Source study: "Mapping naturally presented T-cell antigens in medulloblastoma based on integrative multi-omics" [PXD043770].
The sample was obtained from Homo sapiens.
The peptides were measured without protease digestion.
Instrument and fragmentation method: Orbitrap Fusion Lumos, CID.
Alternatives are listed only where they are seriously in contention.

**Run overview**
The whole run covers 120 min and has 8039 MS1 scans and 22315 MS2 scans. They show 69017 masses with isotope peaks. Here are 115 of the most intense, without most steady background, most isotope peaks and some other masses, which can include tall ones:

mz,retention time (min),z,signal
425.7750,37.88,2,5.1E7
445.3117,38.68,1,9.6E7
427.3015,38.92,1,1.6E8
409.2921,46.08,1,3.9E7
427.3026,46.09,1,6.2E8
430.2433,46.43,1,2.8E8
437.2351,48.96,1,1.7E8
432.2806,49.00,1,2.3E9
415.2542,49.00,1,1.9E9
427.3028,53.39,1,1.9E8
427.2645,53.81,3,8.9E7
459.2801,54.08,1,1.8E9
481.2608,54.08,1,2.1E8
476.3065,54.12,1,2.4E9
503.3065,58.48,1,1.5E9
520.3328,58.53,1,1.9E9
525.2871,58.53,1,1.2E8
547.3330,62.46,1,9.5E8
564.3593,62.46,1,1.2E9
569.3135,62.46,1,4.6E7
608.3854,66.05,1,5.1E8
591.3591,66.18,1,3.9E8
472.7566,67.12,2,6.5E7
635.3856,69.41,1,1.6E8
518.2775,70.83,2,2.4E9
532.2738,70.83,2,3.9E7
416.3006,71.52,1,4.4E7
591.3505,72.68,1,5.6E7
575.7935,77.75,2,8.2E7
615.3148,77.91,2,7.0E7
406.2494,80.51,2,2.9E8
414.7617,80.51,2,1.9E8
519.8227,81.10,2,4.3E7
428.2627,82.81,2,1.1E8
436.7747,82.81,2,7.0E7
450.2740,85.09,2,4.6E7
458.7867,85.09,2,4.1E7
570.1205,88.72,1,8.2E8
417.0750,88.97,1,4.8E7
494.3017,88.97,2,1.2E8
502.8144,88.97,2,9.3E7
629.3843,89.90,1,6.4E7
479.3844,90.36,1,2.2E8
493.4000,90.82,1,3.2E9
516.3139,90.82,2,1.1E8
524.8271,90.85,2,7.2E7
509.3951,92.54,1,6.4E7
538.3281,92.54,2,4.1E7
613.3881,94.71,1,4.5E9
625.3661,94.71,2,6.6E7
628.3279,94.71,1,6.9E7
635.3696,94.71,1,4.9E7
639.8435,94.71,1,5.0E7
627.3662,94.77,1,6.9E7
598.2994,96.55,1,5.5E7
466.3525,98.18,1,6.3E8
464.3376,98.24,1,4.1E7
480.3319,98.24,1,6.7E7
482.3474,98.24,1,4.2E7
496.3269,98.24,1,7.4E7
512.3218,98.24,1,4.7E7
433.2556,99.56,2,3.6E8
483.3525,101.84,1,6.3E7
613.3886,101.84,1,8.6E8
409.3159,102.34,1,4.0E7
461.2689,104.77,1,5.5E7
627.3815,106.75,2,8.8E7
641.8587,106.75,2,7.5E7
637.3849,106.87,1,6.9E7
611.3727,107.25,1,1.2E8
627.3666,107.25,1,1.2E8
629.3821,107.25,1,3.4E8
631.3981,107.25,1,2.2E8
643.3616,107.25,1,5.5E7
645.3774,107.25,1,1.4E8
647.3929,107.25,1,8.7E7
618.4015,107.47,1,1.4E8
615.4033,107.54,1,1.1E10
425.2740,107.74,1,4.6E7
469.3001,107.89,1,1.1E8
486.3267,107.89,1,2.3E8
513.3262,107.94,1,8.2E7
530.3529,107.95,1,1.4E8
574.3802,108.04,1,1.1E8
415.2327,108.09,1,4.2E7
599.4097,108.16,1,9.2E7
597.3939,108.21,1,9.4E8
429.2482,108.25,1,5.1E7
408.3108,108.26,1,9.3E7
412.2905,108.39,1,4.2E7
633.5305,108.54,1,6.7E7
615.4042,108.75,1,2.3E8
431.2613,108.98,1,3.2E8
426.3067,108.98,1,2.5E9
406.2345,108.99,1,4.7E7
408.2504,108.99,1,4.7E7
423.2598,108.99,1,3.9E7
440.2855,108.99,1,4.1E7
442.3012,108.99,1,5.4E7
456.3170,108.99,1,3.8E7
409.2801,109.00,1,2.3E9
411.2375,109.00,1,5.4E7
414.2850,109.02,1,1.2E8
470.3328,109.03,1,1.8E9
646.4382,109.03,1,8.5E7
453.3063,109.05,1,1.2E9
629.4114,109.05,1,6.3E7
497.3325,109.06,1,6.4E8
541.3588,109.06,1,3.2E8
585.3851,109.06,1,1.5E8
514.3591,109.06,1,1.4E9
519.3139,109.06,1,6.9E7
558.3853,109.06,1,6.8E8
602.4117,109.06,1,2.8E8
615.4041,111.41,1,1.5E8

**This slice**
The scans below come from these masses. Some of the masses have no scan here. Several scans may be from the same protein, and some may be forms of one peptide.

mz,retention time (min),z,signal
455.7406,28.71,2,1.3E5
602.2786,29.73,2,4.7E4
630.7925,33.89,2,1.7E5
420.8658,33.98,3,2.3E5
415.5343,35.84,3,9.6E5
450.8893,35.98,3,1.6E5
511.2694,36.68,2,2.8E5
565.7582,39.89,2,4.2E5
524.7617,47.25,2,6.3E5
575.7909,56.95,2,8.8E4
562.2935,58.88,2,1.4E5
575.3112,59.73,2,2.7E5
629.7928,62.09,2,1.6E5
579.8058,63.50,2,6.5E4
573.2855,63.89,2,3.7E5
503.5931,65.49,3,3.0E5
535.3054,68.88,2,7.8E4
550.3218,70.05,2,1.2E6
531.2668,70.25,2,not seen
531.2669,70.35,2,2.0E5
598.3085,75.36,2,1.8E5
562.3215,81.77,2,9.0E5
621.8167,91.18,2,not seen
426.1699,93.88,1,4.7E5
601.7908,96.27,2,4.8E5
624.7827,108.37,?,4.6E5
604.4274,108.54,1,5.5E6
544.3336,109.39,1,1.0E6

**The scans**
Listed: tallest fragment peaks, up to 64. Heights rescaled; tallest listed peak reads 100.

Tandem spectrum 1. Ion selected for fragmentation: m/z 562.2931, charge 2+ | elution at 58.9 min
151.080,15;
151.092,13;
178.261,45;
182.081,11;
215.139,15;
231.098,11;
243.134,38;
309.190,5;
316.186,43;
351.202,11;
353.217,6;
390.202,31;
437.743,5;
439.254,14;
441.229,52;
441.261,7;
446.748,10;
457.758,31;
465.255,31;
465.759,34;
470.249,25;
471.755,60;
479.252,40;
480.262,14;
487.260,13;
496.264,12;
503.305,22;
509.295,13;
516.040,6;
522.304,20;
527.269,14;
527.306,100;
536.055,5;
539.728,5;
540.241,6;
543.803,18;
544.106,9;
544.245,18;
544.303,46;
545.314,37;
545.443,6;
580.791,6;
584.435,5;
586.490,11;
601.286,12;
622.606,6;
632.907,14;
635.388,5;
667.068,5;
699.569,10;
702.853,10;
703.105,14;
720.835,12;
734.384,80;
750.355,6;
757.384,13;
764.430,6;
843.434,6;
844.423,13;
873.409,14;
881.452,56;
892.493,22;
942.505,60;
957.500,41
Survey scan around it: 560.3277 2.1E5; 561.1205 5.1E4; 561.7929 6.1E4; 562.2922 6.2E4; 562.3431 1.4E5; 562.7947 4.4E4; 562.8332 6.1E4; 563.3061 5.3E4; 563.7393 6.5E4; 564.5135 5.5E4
Proposed peptide: LEFPAREVY
Chance of being right: 99%
Fragment annotation: 734.384: y6+, 471.755: b8++, 942.505: b8+, 881.452: y7+, 441.229: y7++, 243.134: b2+, 390.202: b3+, 215.139: a2+, 487.260: b4+, 182.081: y1+, 843.434: b7+
Likely also present: TEQEIRSLF/2 at m/z 561.79, with 231.098: b2+, 522.304: y4+, 601.286: b5+, 635.388: y5+, 757.384: b6+, 764.430: y6+, 892.493: y7+, 957.500: b8+

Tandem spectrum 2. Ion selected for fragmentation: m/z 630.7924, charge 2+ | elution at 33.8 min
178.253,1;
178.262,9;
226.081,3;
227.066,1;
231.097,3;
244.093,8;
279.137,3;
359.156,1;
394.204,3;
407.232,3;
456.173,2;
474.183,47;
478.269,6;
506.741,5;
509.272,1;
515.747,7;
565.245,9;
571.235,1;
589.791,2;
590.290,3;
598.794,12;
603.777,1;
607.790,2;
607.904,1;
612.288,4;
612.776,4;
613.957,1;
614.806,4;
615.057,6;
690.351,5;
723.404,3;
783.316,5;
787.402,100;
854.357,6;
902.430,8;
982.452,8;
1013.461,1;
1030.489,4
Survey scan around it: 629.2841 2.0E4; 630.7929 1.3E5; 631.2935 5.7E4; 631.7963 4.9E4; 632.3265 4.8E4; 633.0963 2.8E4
Proposed peptide: TEQDPPDAKM[+15.9949]L
Chance of being right: 99%
Fragment annotation: 787.402: y7+, 474.183: b4+, 598.794: precursor-CH4SO++, 565.245: b10++, 902.430: y8+, 244.093: internal QD, 982.452: b9+, 515.747: y9++, 478.269: y4+, 854.357: b8+, 783.316: b7+, 690.351: y6+, 506.741: y9-H2O++, 1030.489: y9+, 231.097: b2+, 407.232: y3+, 279.137: y2+, 394.204: y7++, 723.404: y7-CH4SO+, 456.173: b4-H2O+, 571.235: b5+, 509.272: internal PPDAK, 1013.461: y9-NH3+, 359.156: b3+

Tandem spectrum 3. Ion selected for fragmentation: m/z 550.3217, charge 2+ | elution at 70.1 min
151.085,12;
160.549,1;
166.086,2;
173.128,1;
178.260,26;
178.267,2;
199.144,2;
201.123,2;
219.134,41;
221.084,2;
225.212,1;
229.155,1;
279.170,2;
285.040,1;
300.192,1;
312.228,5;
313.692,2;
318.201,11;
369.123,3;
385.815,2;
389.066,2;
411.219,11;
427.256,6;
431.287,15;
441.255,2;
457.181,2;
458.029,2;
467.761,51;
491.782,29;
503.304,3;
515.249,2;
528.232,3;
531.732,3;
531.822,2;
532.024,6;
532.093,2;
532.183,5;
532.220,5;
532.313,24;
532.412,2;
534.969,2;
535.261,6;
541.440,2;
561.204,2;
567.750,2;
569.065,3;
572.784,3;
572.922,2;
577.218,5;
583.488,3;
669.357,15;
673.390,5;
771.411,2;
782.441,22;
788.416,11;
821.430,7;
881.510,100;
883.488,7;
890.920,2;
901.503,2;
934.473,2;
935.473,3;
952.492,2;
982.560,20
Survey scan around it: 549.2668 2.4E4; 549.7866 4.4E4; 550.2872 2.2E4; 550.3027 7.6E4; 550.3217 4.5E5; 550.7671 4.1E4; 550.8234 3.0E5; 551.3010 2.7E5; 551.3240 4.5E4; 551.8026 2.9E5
Proposed peptide: VVLDGGQIVTV
Chance of being right: 99%
Fragment annotation: 881.510: b9+, 219.134: y2+, 782.441: b8+, 982.560: b10+, 431.287: y4+, 669.357: b7+, 318.201: y3+, 788.416: y8+, 883.488: y9-H2O+, 427.256: b4+, 673.390: y7+, 312.228: b3+, 901.503: y9+, 199.144: b2+, 201.123: y2-H2O+, 300.192: y3-H2O+

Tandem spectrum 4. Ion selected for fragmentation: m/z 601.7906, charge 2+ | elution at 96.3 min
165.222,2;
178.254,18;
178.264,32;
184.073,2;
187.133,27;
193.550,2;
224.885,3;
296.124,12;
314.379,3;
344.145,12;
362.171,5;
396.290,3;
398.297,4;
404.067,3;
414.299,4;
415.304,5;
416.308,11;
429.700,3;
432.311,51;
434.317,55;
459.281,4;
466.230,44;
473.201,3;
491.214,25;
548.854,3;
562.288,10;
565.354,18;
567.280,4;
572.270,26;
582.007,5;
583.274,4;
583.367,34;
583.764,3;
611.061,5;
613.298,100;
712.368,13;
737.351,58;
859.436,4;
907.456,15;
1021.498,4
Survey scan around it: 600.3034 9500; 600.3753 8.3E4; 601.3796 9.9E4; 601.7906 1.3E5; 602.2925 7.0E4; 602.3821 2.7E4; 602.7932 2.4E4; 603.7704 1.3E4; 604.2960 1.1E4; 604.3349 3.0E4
Proposed peptide: DEVFVFGLNY
Chance of being right: 99%
Fragment annotation: 613.298: y5+, 737.351: b6+, 466.230: y4+, 572.270: b5-H2O+, 491.214: b4+, 907.456: b8+, 712.368: y6+, 296.124: y2+, 344.145: b3+, 859.436: y7+, 1021.498: b9+, 473.201: b4-H2O+

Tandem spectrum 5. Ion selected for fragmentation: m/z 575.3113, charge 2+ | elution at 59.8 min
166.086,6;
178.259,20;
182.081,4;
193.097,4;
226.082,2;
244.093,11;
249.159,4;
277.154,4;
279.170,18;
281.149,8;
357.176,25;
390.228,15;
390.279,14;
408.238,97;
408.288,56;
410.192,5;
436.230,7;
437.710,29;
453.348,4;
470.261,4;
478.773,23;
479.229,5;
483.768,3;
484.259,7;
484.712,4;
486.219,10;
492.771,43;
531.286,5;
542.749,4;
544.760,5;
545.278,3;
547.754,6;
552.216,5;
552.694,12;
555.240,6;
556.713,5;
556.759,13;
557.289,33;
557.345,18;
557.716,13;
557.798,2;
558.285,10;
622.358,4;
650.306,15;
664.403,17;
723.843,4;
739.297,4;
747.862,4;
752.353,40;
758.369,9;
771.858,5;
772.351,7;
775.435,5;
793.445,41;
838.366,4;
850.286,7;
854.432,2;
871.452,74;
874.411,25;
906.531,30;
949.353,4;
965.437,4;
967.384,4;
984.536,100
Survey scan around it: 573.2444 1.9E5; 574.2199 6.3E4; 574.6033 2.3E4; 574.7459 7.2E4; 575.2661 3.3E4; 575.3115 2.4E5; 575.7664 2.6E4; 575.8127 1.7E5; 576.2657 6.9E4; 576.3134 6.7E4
Proposed peptide: NEIESGKIIF
Chance of being right: 99%
Fragment annotation: 984.536: b9+, 871.452: b8+, 492.771: b9++, 793.445: y7+, 906.531: y8+, 357.176: b3+, 279.170: y2+, 664.403: y6+, 244.093: b2+, 486.219: b4+, 758.369: b7+, 484.259: b9-NH3++, 436.230: b8++, 166.086: y1+, 555.240: b5-H2O+, 775.435: y7-H2O+, 483.768: b9-H2O++, 226.082: b2-H2O+, 854.432: b8-NH3+

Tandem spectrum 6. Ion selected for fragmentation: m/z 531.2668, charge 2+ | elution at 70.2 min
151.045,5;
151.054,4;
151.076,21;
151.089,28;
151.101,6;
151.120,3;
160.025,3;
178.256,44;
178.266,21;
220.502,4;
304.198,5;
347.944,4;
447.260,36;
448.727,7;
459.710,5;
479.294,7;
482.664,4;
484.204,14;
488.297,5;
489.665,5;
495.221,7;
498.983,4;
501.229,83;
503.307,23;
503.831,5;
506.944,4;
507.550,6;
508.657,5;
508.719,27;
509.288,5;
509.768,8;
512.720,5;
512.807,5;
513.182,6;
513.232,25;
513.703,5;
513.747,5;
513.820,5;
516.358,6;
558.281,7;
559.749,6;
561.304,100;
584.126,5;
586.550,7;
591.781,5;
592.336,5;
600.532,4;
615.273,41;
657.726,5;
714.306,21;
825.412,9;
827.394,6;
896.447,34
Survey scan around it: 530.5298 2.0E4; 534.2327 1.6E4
Proposed peptide: SEANVNPLAF
Chance of being right: 90%
Fragment annotation: 561.304: y5+, 501.229: b5+, 615.273: b6+, 447.260: y4+, 896.447: b9+, 484.204: b5-NH3+, 825.412: b8+

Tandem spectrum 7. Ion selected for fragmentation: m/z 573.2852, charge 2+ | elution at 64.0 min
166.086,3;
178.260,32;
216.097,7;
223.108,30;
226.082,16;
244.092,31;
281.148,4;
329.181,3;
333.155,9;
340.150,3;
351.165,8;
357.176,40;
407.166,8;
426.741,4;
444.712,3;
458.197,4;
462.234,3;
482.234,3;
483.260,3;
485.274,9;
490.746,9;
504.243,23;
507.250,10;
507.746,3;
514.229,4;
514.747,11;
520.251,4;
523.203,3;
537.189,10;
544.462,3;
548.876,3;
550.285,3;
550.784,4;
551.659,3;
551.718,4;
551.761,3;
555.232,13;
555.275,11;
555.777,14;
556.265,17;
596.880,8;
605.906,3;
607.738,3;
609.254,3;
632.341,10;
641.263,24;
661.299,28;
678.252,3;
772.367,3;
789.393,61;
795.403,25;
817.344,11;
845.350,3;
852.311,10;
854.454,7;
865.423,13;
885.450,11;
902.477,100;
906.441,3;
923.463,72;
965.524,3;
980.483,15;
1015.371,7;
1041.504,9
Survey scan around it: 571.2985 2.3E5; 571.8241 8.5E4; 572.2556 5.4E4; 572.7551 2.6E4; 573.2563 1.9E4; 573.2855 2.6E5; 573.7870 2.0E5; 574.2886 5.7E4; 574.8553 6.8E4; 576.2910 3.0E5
Proposed peptide: NELKFYQGF
Chance of being right: 99%
Fragment annotation: 902.477: y7+, 923.463: b7+, 789.393: y6+, 357.176: b3+, 244.092: b2+, 223.108: y2+, 661.299: y5+, 795.403: b6+, 226.082: b2-H2O+, 980.483: b8+, 885.450: y7-NH3+, 632.341: b5+, 485.274: b4+, 490.746: b8++, 333.155: y3-H2O+, 351.165: y3+, 216.097: a2+, 514.229: y4+, 462.234: b7++, 772.367: y6-NH3+, 906.441: b7-NH3+, 329.181: a3+, 340.150: b3-NH3+, 166.086: y1+, 482.234: b8-NH3++, 507.746: y8-NH3++

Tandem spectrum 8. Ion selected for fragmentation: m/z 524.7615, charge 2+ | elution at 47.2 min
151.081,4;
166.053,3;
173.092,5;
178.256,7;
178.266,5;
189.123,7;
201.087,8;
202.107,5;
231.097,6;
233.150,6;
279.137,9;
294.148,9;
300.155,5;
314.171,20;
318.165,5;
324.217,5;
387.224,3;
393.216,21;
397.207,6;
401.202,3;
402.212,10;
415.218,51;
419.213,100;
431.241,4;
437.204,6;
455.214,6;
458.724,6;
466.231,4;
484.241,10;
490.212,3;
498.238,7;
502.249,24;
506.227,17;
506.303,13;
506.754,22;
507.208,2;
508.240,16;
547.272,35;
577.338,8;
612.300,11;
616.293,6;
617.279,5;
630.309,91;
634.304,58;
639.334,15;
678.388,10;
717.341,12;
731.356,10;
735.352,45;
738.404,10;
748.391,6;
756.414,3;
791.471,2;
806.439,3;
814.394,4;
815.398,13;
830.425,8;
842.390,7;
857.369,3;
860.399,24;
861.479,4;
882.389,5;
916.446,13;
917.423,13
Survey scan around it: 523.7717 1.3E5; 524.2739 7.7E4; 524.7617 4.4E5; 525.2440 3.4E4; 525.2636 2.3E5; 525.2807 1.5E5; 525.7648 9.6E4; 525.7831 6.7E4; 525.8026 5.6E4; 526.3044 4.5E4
Proposed peptide: AEITSQTEGL
Chance of being right: 99%
Fragment annotation: 419.213: y4+, 630.309: b6+, 634.304: y6+, 415.218: b4+, 735.352: y7+, 547.272: y5+, 502.249: b5+, 860.399: b8+, 314.171: b3+, 917.423: b9+, 717.341: y7-H2O+, 612.300: b6-H2O+, 484.241: b5-H2O+, 731.356: b7+, 830.425: y8-H2O+, 201.087: b2+, 189.123: y2+, 842.390: b8-H2O+, 397.207: b4-H2O+, 616.293: y6-H2O+, 231.097: internal TE, 617.279: y6-NH3+, 173.092: a2+, 300.155: y3-H2O+, 318.165: y3+, 401.202: y4-H2O+, 387.224: a4+
Likely also present: EEITAIVKM[+15.9949]/2 at m/z 525.28, with 166.053: y1+, 294.148: y2+, 393.216: y3+, 506.303: y4+, 577.338: y5+, 678.388: y6+, 756.414: b7+, 791.471: y7+

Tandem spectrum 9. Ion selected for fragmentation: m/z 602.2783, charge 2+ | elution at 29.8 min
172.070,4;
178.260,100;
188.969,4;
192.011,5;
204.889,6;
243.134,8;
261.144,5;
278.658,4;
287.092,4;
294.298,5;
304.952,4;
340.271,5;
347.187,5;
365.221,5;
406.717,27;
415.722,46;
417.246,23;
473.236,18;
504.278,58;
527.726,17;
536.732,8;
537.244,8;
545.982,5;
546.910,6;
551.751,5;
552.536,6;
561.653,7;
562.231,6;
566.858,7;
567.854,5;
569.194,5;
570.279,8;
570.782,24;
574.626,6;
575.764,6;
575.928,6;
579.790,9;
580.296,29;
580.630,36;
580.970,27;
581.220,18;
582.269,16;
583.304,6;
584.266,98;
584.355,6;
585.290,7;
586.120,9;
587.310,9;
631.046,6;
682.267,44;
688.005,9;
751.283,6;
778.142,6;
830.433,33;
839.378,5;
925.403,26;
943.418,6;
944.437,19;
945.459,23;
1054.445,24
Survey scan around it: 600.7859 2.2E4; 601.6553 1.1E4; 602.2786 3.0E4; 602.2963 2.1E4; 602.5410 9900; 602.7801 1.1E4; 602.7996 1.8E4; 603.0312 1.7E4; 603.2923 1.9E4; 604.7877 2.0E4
Proposed peptide: EEDPQTSREI
Chance of being right: 99%
Fragment annotation: 504.278: y4+, 415.722: y7++, 682.267: b6-H2O+, 830.433: y7+, 406.717: y7-H2O++, 925.403: b8-H2O+, 1054.445: b9-H2O+, 417.246: y3+, 945.459: y8+, 581.220: b5-H2O+, 473.236: y8++, 527.726: b9-H2O++, 587.310: y5-H2O+, 536.732: b9++, 243.134: y2-H2O+, 943.418: b8+, 261.144: y2+

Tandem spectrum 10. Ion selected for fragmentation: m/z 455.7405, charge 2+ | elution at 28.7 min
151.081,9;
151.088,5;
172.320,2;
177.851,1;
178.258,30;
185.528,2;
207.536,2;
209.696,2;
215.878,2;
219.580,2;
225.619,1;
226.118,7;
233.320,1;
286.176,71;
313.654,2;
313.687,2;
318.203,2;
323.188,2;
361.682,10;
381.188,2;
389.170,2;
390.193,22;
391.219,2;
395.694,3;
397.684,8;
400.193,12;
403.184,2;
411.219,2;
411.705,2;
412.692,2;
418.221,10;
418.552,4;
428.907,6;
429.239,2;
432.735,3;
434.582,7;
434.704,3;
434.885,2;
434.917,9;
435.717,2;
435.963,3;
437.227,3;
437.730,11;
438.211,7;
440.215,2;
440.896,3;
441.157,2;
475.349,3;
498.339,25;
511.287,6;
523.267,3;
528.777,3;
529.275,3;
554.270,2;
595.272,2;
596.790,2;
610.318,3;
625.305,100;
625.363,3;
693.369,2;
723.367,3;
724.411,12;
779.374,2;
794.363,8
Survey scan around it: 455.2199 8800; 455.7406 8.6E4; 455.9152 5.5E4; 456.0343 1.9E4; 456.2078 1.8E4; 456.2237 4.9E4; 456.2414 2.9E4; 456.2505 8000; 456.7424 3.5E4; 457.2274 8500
Proposed peptide: GEGRPQPGL
Chance of being right: 98%
Fragment annotation: 625.305: b6+, 286.176: y3+, 390.193: b8++, 400.193: b4+, 724.411: y7+, 361.682: b7++, 418.221: y8-H2O++, 226.118: internal PQ, 511.287: y5+, 779.374: b8+, 381.188: b8-H2O++

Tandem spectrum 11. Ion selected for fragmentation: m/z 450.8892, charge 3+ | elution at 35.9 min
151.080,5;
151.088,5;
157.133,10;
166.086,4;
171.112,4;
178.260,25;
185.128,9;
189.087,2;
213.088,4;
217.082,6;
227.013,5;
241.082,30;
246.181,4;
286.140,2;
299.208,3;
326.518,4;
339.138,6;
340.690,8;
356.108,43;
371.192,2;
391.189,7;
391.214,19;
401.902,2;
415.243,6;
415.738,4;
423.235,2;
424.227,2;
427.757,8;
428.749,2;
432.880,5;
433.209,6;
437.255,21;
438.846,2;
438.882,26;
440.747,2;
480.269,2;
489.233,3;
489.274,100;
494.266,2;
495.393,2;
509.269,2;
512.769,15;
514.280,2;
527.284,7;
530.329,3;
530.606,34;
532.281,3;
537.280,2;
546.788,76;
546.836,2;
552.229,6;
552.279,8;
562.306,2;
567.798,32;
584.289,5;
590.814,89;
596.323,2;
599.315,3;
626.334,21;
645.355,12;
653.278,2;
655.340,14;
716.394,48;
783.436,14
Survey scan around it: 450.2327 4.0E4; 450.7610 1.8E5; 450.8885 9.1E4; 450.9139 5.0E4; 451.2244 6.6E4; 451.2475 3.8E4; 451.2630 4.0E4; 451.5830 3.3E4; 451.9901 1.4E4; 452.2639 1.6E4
Proposed peptide: EEDPVTKERTF
Chance of being right: 99%
Fragment annotation: 489.274: y8++, 546.788: y9++, 356.108: b3-H2O+, 241.082: b2-H2O+, 391.214: y6++, 552.279: y4+, 340.690: y5++, 391.189: b7-H2O++, 552.229: b5-H2O+, 584.289: b10-H2O++, 326.518: y8+++, 166.086: y1+, 480.269: y8-H2O++, 423.235: y3+, 653.278: b6-H2O+, 440.747: y7++
Likely also present: ALADGVQKV/2 at m/z 450.76, with 185.128: b2+, 246.181: y2+, 371.192: b4+, 527.284: b6+, 530.329: y5+, 645.355: y6+, 655.340: b7+, 716.394: y7+, 783.436: b8+

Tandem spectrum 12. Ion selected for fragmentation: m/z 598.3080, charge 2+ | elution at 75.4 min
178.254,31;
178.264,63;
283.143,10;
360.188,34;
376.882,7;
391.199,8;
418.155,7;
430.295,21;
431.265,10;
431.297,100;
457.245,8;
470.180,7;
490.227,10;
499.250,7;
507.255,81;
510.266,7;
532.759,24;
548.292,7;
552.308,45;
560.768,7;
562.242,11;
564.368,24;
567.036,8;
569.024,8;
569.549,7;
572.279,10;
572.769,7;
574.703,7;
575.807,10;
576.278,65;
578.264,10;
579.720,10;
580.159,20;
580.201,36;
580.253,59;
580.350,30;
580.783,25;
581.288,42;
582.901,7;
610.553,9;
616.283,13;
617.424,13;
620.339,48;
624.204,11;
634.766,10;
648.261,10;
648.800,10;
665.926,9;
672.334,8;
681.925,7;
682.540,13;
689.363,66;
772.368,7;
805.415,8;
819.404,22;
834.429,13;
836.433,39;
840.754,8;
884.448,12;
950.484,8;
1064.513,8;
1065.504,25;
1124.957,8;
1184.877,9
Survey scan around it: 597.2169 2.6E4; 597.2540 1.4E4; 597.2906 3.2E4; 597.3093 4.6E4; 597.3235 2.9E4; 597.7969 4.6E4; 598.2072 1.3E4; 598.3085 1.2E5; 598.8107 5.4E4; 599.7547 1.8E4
Proposed peptide: IYNGQLFNNL
Chance of being right: 99%
Fragment annotation: 507.255: y4+, 689.363: b6+, 576.278: b5+, 620.339: y5+, 836.433: b7+, 360.188: y3+, 1065.504: y9-NH3+, 819.404: b7-NH3+, 490.227: y4-NH3+, 672.334: b6-NH3+, 1064.513: b9+, 805.415: y7+, 950.484: b8+, 391.199: b3+

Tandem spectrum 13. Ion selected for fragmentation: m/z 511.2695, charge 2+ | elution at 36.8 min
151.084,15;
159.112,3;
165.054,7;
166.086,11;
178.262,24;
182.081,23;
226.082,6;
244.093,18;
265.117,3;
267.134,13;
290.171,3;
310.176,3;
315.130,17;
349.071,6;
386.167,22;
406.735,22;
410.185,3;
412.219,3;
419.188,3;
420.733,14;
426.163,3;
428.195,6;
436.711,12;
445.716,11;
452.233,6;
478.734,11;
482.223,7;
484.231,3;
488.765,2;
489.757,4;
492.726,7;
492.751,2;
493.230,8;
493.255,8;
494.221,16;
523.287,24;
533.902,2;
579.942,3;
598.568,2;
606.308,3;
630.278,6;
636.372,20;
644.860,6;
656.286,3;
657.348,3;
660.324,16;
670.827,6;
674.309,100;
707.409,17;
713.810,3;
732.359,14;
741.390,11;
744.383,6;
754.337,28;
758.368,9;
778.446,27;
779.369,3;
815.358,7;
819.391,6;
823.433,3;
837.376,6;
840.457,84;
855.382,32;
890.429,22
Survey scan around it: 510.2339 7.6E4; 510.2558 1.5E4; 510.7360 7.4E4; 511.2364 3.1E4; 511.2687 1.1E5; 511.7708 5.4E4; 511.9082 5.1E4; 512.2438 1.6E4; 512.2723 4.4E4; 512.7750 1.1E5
Proposed peptide: NEAAIKNVY
Chance of being right: 99%
Fragment annotation: 840.457: b8+, 778.446: y7+, 523.287: y4+, 182.081: y1+, 386.167: b4+, 636.372: y5+, 244.093: b2+, 707.409: y6+, 315.130: b3+, 420.733: b8++, 741.390: b7+, 482.223: b5-NH3+, 226.082: b2-H2O+, 310.176: y5-NH3++, 823.433: b8-NH3+, 412.219: b8-NH3++

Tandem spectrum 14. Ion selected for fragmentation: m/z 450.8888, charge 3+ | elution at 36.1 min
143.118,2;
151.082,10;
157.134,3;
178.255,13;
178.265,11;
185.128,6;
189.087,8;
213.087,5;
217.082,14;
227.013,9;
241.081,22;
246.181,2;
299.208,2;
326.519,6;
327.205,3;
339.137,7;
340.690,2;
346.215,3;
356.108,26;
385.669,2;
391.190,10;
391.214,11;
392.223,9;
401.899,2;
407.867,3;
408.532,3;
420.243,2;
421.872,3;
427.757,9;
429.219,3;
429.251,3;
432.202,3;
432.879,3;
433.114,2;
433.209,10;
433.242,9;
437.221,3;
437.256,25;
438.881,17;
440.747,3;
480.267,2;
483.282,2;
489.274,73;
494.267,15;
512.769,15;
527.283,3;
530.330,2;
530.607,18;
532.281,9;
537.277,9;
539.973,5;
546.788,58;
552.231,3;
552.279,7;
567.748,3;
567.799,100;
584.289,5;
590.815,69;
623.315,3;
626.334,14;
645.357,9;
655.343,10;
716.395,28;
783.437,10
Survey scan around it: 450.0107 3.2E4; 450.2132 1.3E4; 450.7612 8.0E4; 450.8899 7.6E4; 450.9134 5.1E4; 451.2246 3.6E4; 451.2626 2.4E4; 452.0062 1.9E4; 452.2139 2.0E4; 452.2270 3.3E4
Same precursor as scan 11 and at about the same time. Shared peaks include scan 11's y4+, y5++, y6++, y7++, y8++, y8+++ and y9++.
Proposed peptide: EEDPVTKERTF
Chance of being right: 99%
Fragment annotation: 489.274: y8++, 546.788: y9++, 356.108: b3-H2O+, 241.081: b2-H2O+, 391.214: y6++, 391.190: b7-H2O++, 552.279: y4+, 326.519: y8+++, 584.289: b10-H2O++, 440.747: y7++, 552.231: b5-H2O+, 480.267: y8-H2O++, 340.690: y5++
Likely also present: ALADGVQKV/2 at m/z 450.76, with 185.128: b2+, 246.181: y2+, 527.283: b6+, 530.330: y5+, 645.357: y6+, 655.343: b7+, 716.395: y7+, 783.437: b8+

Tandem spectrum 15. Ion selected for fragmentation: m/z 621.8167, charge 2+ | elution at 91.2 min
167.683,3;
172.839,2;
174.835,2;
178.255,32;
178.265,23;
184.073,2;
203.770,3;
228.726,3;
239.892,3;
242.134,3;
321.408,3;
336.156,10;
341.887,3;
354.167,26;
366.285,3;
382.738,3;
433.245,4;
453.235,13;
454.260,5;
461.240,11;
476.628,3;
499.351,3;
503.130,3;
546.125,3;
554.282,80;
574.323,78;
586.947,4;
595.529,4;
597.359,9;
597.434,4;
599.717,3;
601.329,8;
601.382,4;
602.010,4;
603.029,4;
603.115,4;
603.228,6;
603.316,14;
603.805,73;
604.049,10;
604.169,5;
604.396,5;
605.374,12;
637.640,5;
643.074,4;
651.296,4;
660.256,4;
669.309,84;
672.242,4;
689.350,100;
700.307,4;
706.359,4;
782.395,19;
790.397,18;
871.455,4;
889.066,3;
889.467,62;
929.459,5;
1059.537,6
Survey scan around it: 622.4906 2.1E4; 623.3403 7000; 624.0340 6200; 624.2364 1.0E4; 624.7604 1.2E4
Proposed peptide: AELFLDTVSTF
Chance of being right: 99%
Fragment annotation: 689.350: b6+, 669.309: y6+, 554.282: y5+, 574.323: b5+, 889.467: b8+, 354.167: y3+, 782.395: y7+, 790.397: b7+, 453.235: y4+, 461.240: b4+, 336.156: y3-H2O+, 1059.537: b10-H2O+, 929.459: y8+, 433.245: a4+, 871.455: b8-H2O+, 651.296: y6-H2O+

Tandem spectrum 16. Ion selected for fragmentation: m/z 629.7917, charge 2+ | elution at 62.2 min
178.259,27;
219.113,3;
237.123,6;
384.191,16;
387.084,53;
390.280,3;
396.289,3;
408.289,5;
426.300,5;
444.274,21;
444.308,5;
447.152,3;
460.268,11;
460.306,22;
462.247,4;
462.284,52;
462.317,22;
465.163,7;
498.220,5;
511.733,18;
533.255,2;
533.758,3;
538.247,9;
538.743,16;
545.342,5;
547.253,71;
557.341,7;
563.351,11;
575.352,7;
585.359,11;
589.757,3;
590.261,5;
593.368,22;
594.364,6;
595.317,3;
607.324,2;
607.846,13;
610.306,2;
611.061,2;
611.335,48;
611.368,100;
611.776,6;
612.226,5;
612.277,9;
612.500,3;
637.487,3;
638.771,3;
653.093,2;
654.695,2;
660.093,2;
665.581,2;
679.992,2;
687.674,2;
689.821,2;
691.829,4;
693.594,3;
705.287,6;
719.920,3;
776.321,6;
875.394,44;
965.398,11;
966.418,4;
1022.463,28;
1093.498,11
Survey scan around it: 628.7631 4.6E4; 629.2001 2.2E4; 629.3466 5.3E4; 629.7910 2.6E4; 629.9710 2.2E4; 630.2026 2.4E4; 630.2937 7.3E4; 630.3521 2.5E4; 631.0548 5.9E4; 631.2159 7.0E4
Proposed peptide: KEM[+15.9949]NADAVFAF
Chance of being right: 99%
Fragment annotation: 547.253: b10++, 875.394: b8+, 1022.463: b9+, 511.733: b9++, 538.743: b10-NH3++, 384.191: y3+, 1093.498: b10+, 538.247: b10-H2O++, 237.123: y2+, 776.321: b7+, 705.287: b6+, 590.261: b5+, 219.113: y2-H2O+

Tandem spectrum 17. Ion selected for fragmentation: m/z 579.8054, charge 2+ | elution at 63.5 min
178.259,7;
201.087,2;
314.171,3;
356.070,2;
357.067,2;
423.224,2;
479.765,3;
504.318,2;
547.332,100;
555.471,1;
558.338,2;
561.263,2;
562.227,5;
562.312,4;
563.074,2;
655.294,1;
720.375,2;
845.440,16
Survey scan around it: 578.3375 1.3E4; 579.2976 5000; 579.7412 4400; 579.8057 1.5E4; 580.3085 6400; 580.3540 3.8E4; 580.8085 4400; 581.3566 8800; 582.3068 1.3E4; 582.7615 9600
Proposed peptide: AEIPEDPKLF
Chance of being right: 90%
Fragment annotation: 845.440: y7+, 479.765: y8++, 314.171: b3+, 423.224: y7++, 201.087: b2+, 504.318: y4+, 655.294: b6+

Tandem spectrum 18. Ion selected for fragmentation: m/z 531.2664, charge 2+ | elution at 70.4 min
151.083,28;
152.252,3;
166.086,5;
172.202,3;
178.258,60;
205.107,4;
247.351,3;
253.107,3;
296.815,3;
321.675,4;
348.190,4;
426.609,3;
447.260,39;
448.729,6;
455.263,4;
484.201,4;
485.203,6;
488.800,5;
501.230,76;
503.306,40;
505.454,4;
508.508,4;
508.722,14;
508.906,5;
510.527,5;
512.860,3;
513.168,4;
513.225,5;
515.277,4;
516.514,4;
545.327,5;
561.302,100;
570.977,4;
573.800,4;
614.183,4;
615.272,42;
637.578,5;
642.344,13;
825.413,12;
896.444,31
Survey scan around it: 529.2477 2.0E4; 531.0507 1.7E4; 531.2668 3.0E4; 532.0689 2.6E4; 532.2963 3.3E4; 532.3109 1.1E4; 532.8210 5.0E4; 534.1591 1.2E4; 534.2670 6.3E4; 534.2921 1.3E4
Same precursor as scan 6 and at about the same time. The peaks in common include that scan's b5+, b6+, b8+, b9+, y4+ and y5+.
Proposed peptide: SEANVNPLAF
Chance of being right: 90%
Fragment annotation: 561.302: y5+, 501.230: b5+, 615.272: b6+, 447.260: y4+, 896.444: b9+, 825.413: b8+, 166.086: y1+, 484.201: b5-NH3+

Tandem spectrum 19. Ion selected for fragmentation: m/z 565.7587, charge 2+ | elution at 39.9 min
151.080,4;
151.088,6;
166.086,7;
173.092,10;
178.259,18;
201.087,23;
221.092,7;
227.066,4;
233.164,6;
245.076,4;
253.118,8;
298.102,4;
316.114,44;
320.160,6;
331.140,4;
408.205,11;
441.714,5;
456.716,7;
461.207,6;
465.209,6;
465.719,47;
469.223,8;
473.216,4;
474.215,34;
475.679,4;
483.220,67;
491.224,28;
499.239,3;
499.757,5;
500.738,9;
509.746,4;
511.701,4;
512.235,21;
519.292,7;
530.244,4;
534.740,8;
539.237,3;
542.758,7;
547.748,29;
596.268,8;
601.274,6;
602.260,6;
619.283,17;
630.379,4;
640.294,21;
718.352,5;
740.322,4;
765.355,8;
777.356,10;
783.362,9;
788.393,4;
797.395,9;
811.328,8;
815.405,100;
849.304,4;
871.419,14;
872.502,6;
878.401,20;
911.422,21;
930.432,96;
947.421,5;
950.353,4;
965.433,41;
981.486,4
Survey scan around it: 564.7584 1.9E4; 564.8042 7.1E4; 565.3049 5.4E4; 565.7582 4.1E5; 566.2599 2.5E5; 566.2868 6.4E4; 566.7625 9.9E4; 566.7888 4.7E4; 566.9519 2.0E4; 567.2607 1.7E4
Proposed peptide: AEDPVQHTSF
Chance of being right: 99%
Fragment annotation: 815.405: y7+, 930.432: y8+, 483.220: b9++, 465.719: y8++, 316.114: b3+, 965.433: b9+, 474.215: b9-H2O++, 491.224: y4+, 201.087: b2+, 640.294: b6+, 512.235: b5+, 878.401: b8+, 619.283: y5+, 408.205: y7++, 173.092: a2+, 777.356: b7+, 797.395: y7-H2O+, 253.118: y2+, 166.086: y1+, 456.716: y8-H2O++, 602.260: y5-NH3+, 601.274: y5-H2O+, 718.352: y6+, 947.421: b9-H2O+, 245.076: internal ED, 530.244: y9++, 227.066: internal ED-H2O, 298.102: b3-H2O+, 473.216: y4-H2O+

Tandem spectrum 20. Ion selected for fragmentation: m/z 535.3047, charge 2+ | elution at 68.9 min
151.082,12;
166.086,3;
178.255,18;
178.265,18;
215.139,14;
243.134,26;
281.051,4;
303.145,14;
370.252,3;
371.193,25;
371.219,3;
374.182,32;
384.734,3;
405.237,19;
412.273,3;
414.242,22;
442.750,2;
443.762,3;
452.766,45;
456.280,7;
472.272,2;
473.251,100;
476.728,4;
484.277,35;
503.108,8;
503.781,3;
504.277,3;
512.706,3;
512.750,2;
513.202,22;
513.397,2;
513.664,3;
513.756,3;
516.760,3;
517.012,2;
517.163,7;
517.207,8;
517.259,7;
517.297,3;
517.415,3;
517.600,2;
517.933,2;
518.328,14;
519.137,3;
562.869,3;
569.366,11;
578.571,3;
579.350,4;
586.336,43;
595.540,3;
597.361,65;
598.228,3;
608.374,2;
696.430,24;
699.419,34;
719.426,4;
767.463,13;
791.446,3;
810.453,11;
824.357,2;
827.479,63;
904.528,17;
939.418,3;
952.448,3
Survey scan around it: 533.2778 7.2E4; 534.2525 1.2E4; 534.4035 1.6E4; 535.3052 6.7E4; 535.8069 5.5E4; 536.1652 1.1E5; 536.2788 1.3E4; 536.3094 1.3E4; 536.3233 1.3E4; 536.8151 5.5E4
Proposed peptide: LEQLIVAHF
Chance of being right: 99%
Fragment annotation: 473.251: y4+, 597.361: b5+, 827.479: y7+, 452.766: b8++, 586.336: y5+, 484.277: b4+, 699.419: y6+, 374.182: y3+, 243.134: b2+, 371.193: b3+, 696.430: b6+, 414.242: y7++, 904.528: b8+, 215.139: a2+, 303.145: y2+, 767.463: b7+, 569.366: a5+, 810.453: y7-NH3+, 456.280: a4+, 579.350: b5-H2O+, 443.762: b8-H2O++, 166.086: y1+

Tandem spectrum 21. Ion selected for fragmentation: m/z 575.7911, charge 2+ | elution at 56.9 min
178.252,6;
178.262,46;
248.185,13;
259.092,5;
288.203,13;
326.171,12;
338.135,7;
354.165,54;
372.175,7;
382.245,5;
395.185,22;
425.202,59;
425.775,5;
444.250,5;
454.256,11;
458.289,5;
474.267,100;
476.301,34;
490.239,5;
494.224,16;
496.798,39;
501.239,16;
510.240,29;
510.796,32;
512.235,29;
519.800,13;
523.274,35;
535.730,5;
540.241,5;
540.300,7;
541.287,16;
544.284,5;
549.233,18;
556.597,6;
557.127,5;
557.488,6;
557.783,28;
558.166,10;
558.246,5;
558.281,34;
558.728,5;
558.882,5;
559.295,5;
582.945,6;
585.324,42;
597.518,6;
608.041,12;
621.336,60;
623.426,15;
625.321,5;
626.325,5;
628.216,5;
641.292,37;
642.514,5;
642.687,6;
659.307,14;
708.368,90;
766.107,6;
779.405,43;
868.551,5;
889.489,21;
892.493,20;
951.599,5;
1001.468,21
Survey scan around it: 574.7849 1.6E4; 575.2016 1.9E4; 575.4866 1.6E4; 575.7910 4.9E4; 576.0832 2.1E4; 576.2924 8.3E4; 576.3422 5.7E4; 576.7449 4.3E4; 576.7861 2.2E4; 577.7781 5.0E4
Proposed peptide: EEIASFGERI
Chance of being right: 99%
Fragment annotation: 474.267: y4+, 708.368: y6+, 621.336: y5+, 425.202: b4-H2O+, 354.165: b3-H2O+, 779.405: y7+, 512.235: b5-H2O+, 510.240: b9++, 1001.468: b9-H2O+, 892.493: y8+, 501.239: b9-H2O++, 659.307: b6-H2O+, 288.203: y2+, 372.175: b3+, 490.239: internal FGER, 259.092: b2+

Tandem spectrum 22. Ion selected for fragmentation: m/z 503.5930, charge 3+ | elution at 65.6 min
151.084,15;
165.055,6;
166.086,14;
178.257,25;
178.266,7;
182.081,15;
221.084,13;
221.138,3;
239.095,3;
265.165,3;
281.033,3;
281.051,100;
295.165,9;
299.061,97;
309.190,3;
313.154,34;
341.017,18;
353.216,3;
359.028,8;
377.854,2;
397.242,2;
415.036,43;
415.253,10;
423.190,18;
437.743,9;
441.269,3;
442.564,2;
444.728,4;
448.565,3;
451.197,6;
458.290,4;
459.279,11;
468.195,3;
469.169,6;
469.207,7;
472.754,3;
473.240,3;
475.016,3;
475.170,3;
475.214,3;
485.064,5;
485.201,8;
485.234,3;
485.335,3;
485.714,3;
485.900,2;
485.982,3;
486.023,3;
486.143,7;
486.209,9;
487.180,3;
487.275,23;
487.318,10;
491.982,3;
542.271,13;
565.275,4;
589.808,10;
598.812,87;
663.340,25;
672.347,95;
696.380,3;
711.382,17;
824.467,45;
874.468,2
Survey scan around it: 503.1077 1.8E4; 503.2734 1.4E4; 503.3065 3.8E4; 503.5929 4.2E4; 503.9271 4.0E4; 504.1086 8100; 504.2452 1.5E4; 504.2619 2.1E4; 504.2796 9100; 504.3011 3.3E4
Proposed peptide: RYSSAFTNRIFF
Chance of being right: 85%
Fragment annotation: 672.347: b11++, 598.812: b10++, 313.154: y2+, 663.340: b11-H2O++, 166.086: y1+, 542.271: b9++, 589.808: b10-H2O++, 565.275: b5+, 696.380: y5+, 472.754: y7++

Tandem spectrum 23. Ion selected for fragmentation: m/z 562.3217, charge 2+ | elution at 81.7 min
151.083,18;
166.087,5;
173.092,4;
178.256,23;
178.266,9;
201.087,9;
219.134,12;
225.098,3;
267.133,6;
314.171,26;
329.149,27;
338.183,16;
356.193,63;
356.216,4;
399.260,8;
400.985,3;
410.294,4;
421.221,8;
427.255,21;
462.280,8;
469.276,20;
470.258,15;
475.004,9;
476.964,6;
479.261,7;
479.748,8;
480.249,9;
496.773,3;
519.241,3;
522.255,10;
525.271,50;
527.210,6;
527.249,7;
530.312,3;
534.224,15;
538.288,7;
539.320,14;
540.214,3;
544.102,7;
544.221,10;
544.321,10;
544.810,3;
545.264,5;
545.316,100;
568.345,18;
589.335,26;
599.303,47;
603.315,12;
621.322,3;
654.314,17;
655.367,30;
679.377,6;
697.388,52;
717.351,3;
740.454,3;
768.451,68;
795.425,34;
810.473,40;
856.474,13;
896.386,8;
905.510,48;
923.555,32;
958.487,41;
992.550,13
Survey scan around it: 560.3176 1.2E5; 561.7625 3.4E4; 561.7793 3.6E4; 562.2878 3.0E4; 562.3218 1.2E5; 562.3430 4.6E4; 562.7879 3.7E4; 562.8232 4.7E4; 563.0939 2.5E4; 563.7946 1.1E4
Proposed peptide: AEILEVLHSL
Chance of being right: 99%
Fragment annotation: 768.451: b7+, 356.193: y3+, 697.388: y6+, 905.510: b8+, 810.473: y7+, 923.555: y8+, 655.367: b6+, 314.171: b3+, 427.255: b4+, 469.276: y4+, 568.345: y5+, 338.183: y3-H2O+, 992.550: b9+, 219.134: y2+, 201.087: b2+, 399.260: a4+, 462.280: y8++, 479.261: internal EVLH, 538.288: b5-H2O+, 679.377: y6-H2O+, 173.092: a2+, 356.216: internal EIL, 740.454: a7+, 496.773: b9++, 225.098: internal HS

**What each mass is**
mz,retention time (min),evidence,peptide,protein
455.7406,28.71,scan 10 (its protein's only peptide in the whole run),GEGRPQPGL,LY6G6D (rests on one peptide)
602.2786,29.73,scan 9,EEDPQTSREI,PRKDC
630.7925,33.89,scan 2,TEQDPPDAKM[+15.9949]L,DOCK6
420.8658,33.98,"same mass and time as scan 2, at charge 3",TEQDPPDAKM[+15.9949]L,DOCK6
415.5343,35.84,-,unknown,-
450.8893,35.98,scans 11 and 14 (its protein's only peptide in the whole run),EEDPVTKERTF,CNPY1 (rests on one peptide)
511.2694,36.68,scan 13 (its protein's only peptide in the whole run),NEAAIKNVY,MYOM1 (rests on one peptide)
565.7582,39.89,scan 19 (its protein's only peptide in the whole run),AEDPVQHTSF,CACNA1C (rests on one peptide)
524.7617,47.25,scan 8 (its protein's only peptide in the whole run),AEITSQTEGL,FES (rests on one peptide)
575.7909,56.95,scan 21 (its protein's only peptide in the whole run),EEIASFGERI,MCTP2 (rests on one peptide)
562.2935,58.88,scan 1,LEFPAREVY,DOCK6
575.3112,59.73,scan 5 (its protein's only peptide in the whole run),NEIESGKIIF,DIS3 (rests on one peptide)
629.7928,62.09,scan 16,KEM[+15.9949]NADAVFAF,PAPSS2
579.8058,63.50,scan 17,AEIPEDPKLF,DOCK6
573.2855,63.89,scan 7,NELKFYQGF,PRKDC
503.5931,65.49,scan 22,RYSSAFTNRIFF,MAGT1
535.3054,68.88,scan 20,LEQLIVAHF,PRKDC
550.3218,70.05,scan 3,VVLDGGQIVTV,SLC1A2
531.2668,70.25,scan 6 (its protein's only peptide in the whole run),SEANVNPLAF,ECM2 (rests on one peptide)
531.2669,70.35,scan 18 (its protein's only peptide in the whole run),SEANVNPLAF,ECM2 (rests on one peptide)
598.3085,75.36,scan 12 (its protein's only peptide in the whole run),IYNGQLFNNL,TTC8 (rests on one peptide)
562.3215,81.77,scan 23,AEILEVLHSL,PSMD6
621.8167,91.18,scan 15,AELFLDTVSTF,PSMD6
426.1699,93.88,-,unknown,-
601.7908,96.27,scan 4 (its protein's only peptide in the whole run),DEVFVFGLNY,RCBTB1 (rests on one peptide)
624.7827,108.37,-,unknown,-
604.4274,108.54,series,"likely a PEG-type polymer or detergent, in a series 44.026 Da apart in neutral mass",-
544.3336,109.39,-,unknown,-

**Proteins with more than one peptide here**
- Scans 1, 2 and 17: 3 peptides of Dedicator of cytokinesis protein 6 (DOCK6, Q96HP0). These scans cover residues 533-541, 1920-1930 and 1955-1964 of its 2047 residues.
- Scans 7, 9 and 20: 3 peptides of DNA-dependent protein kinase catalytic subunit (PRKDC, P78527). These scans cover residues 239-248, 1714-1722 and 1957-1965 of its 4128 residues.
- Scans 15 and 23: 2 peptides of 26S proteasome non-ATPase regulatory subunit 6 (PSMD6, Q15008). These scans cover residues 198-208 and 244-253 of its 389 residues.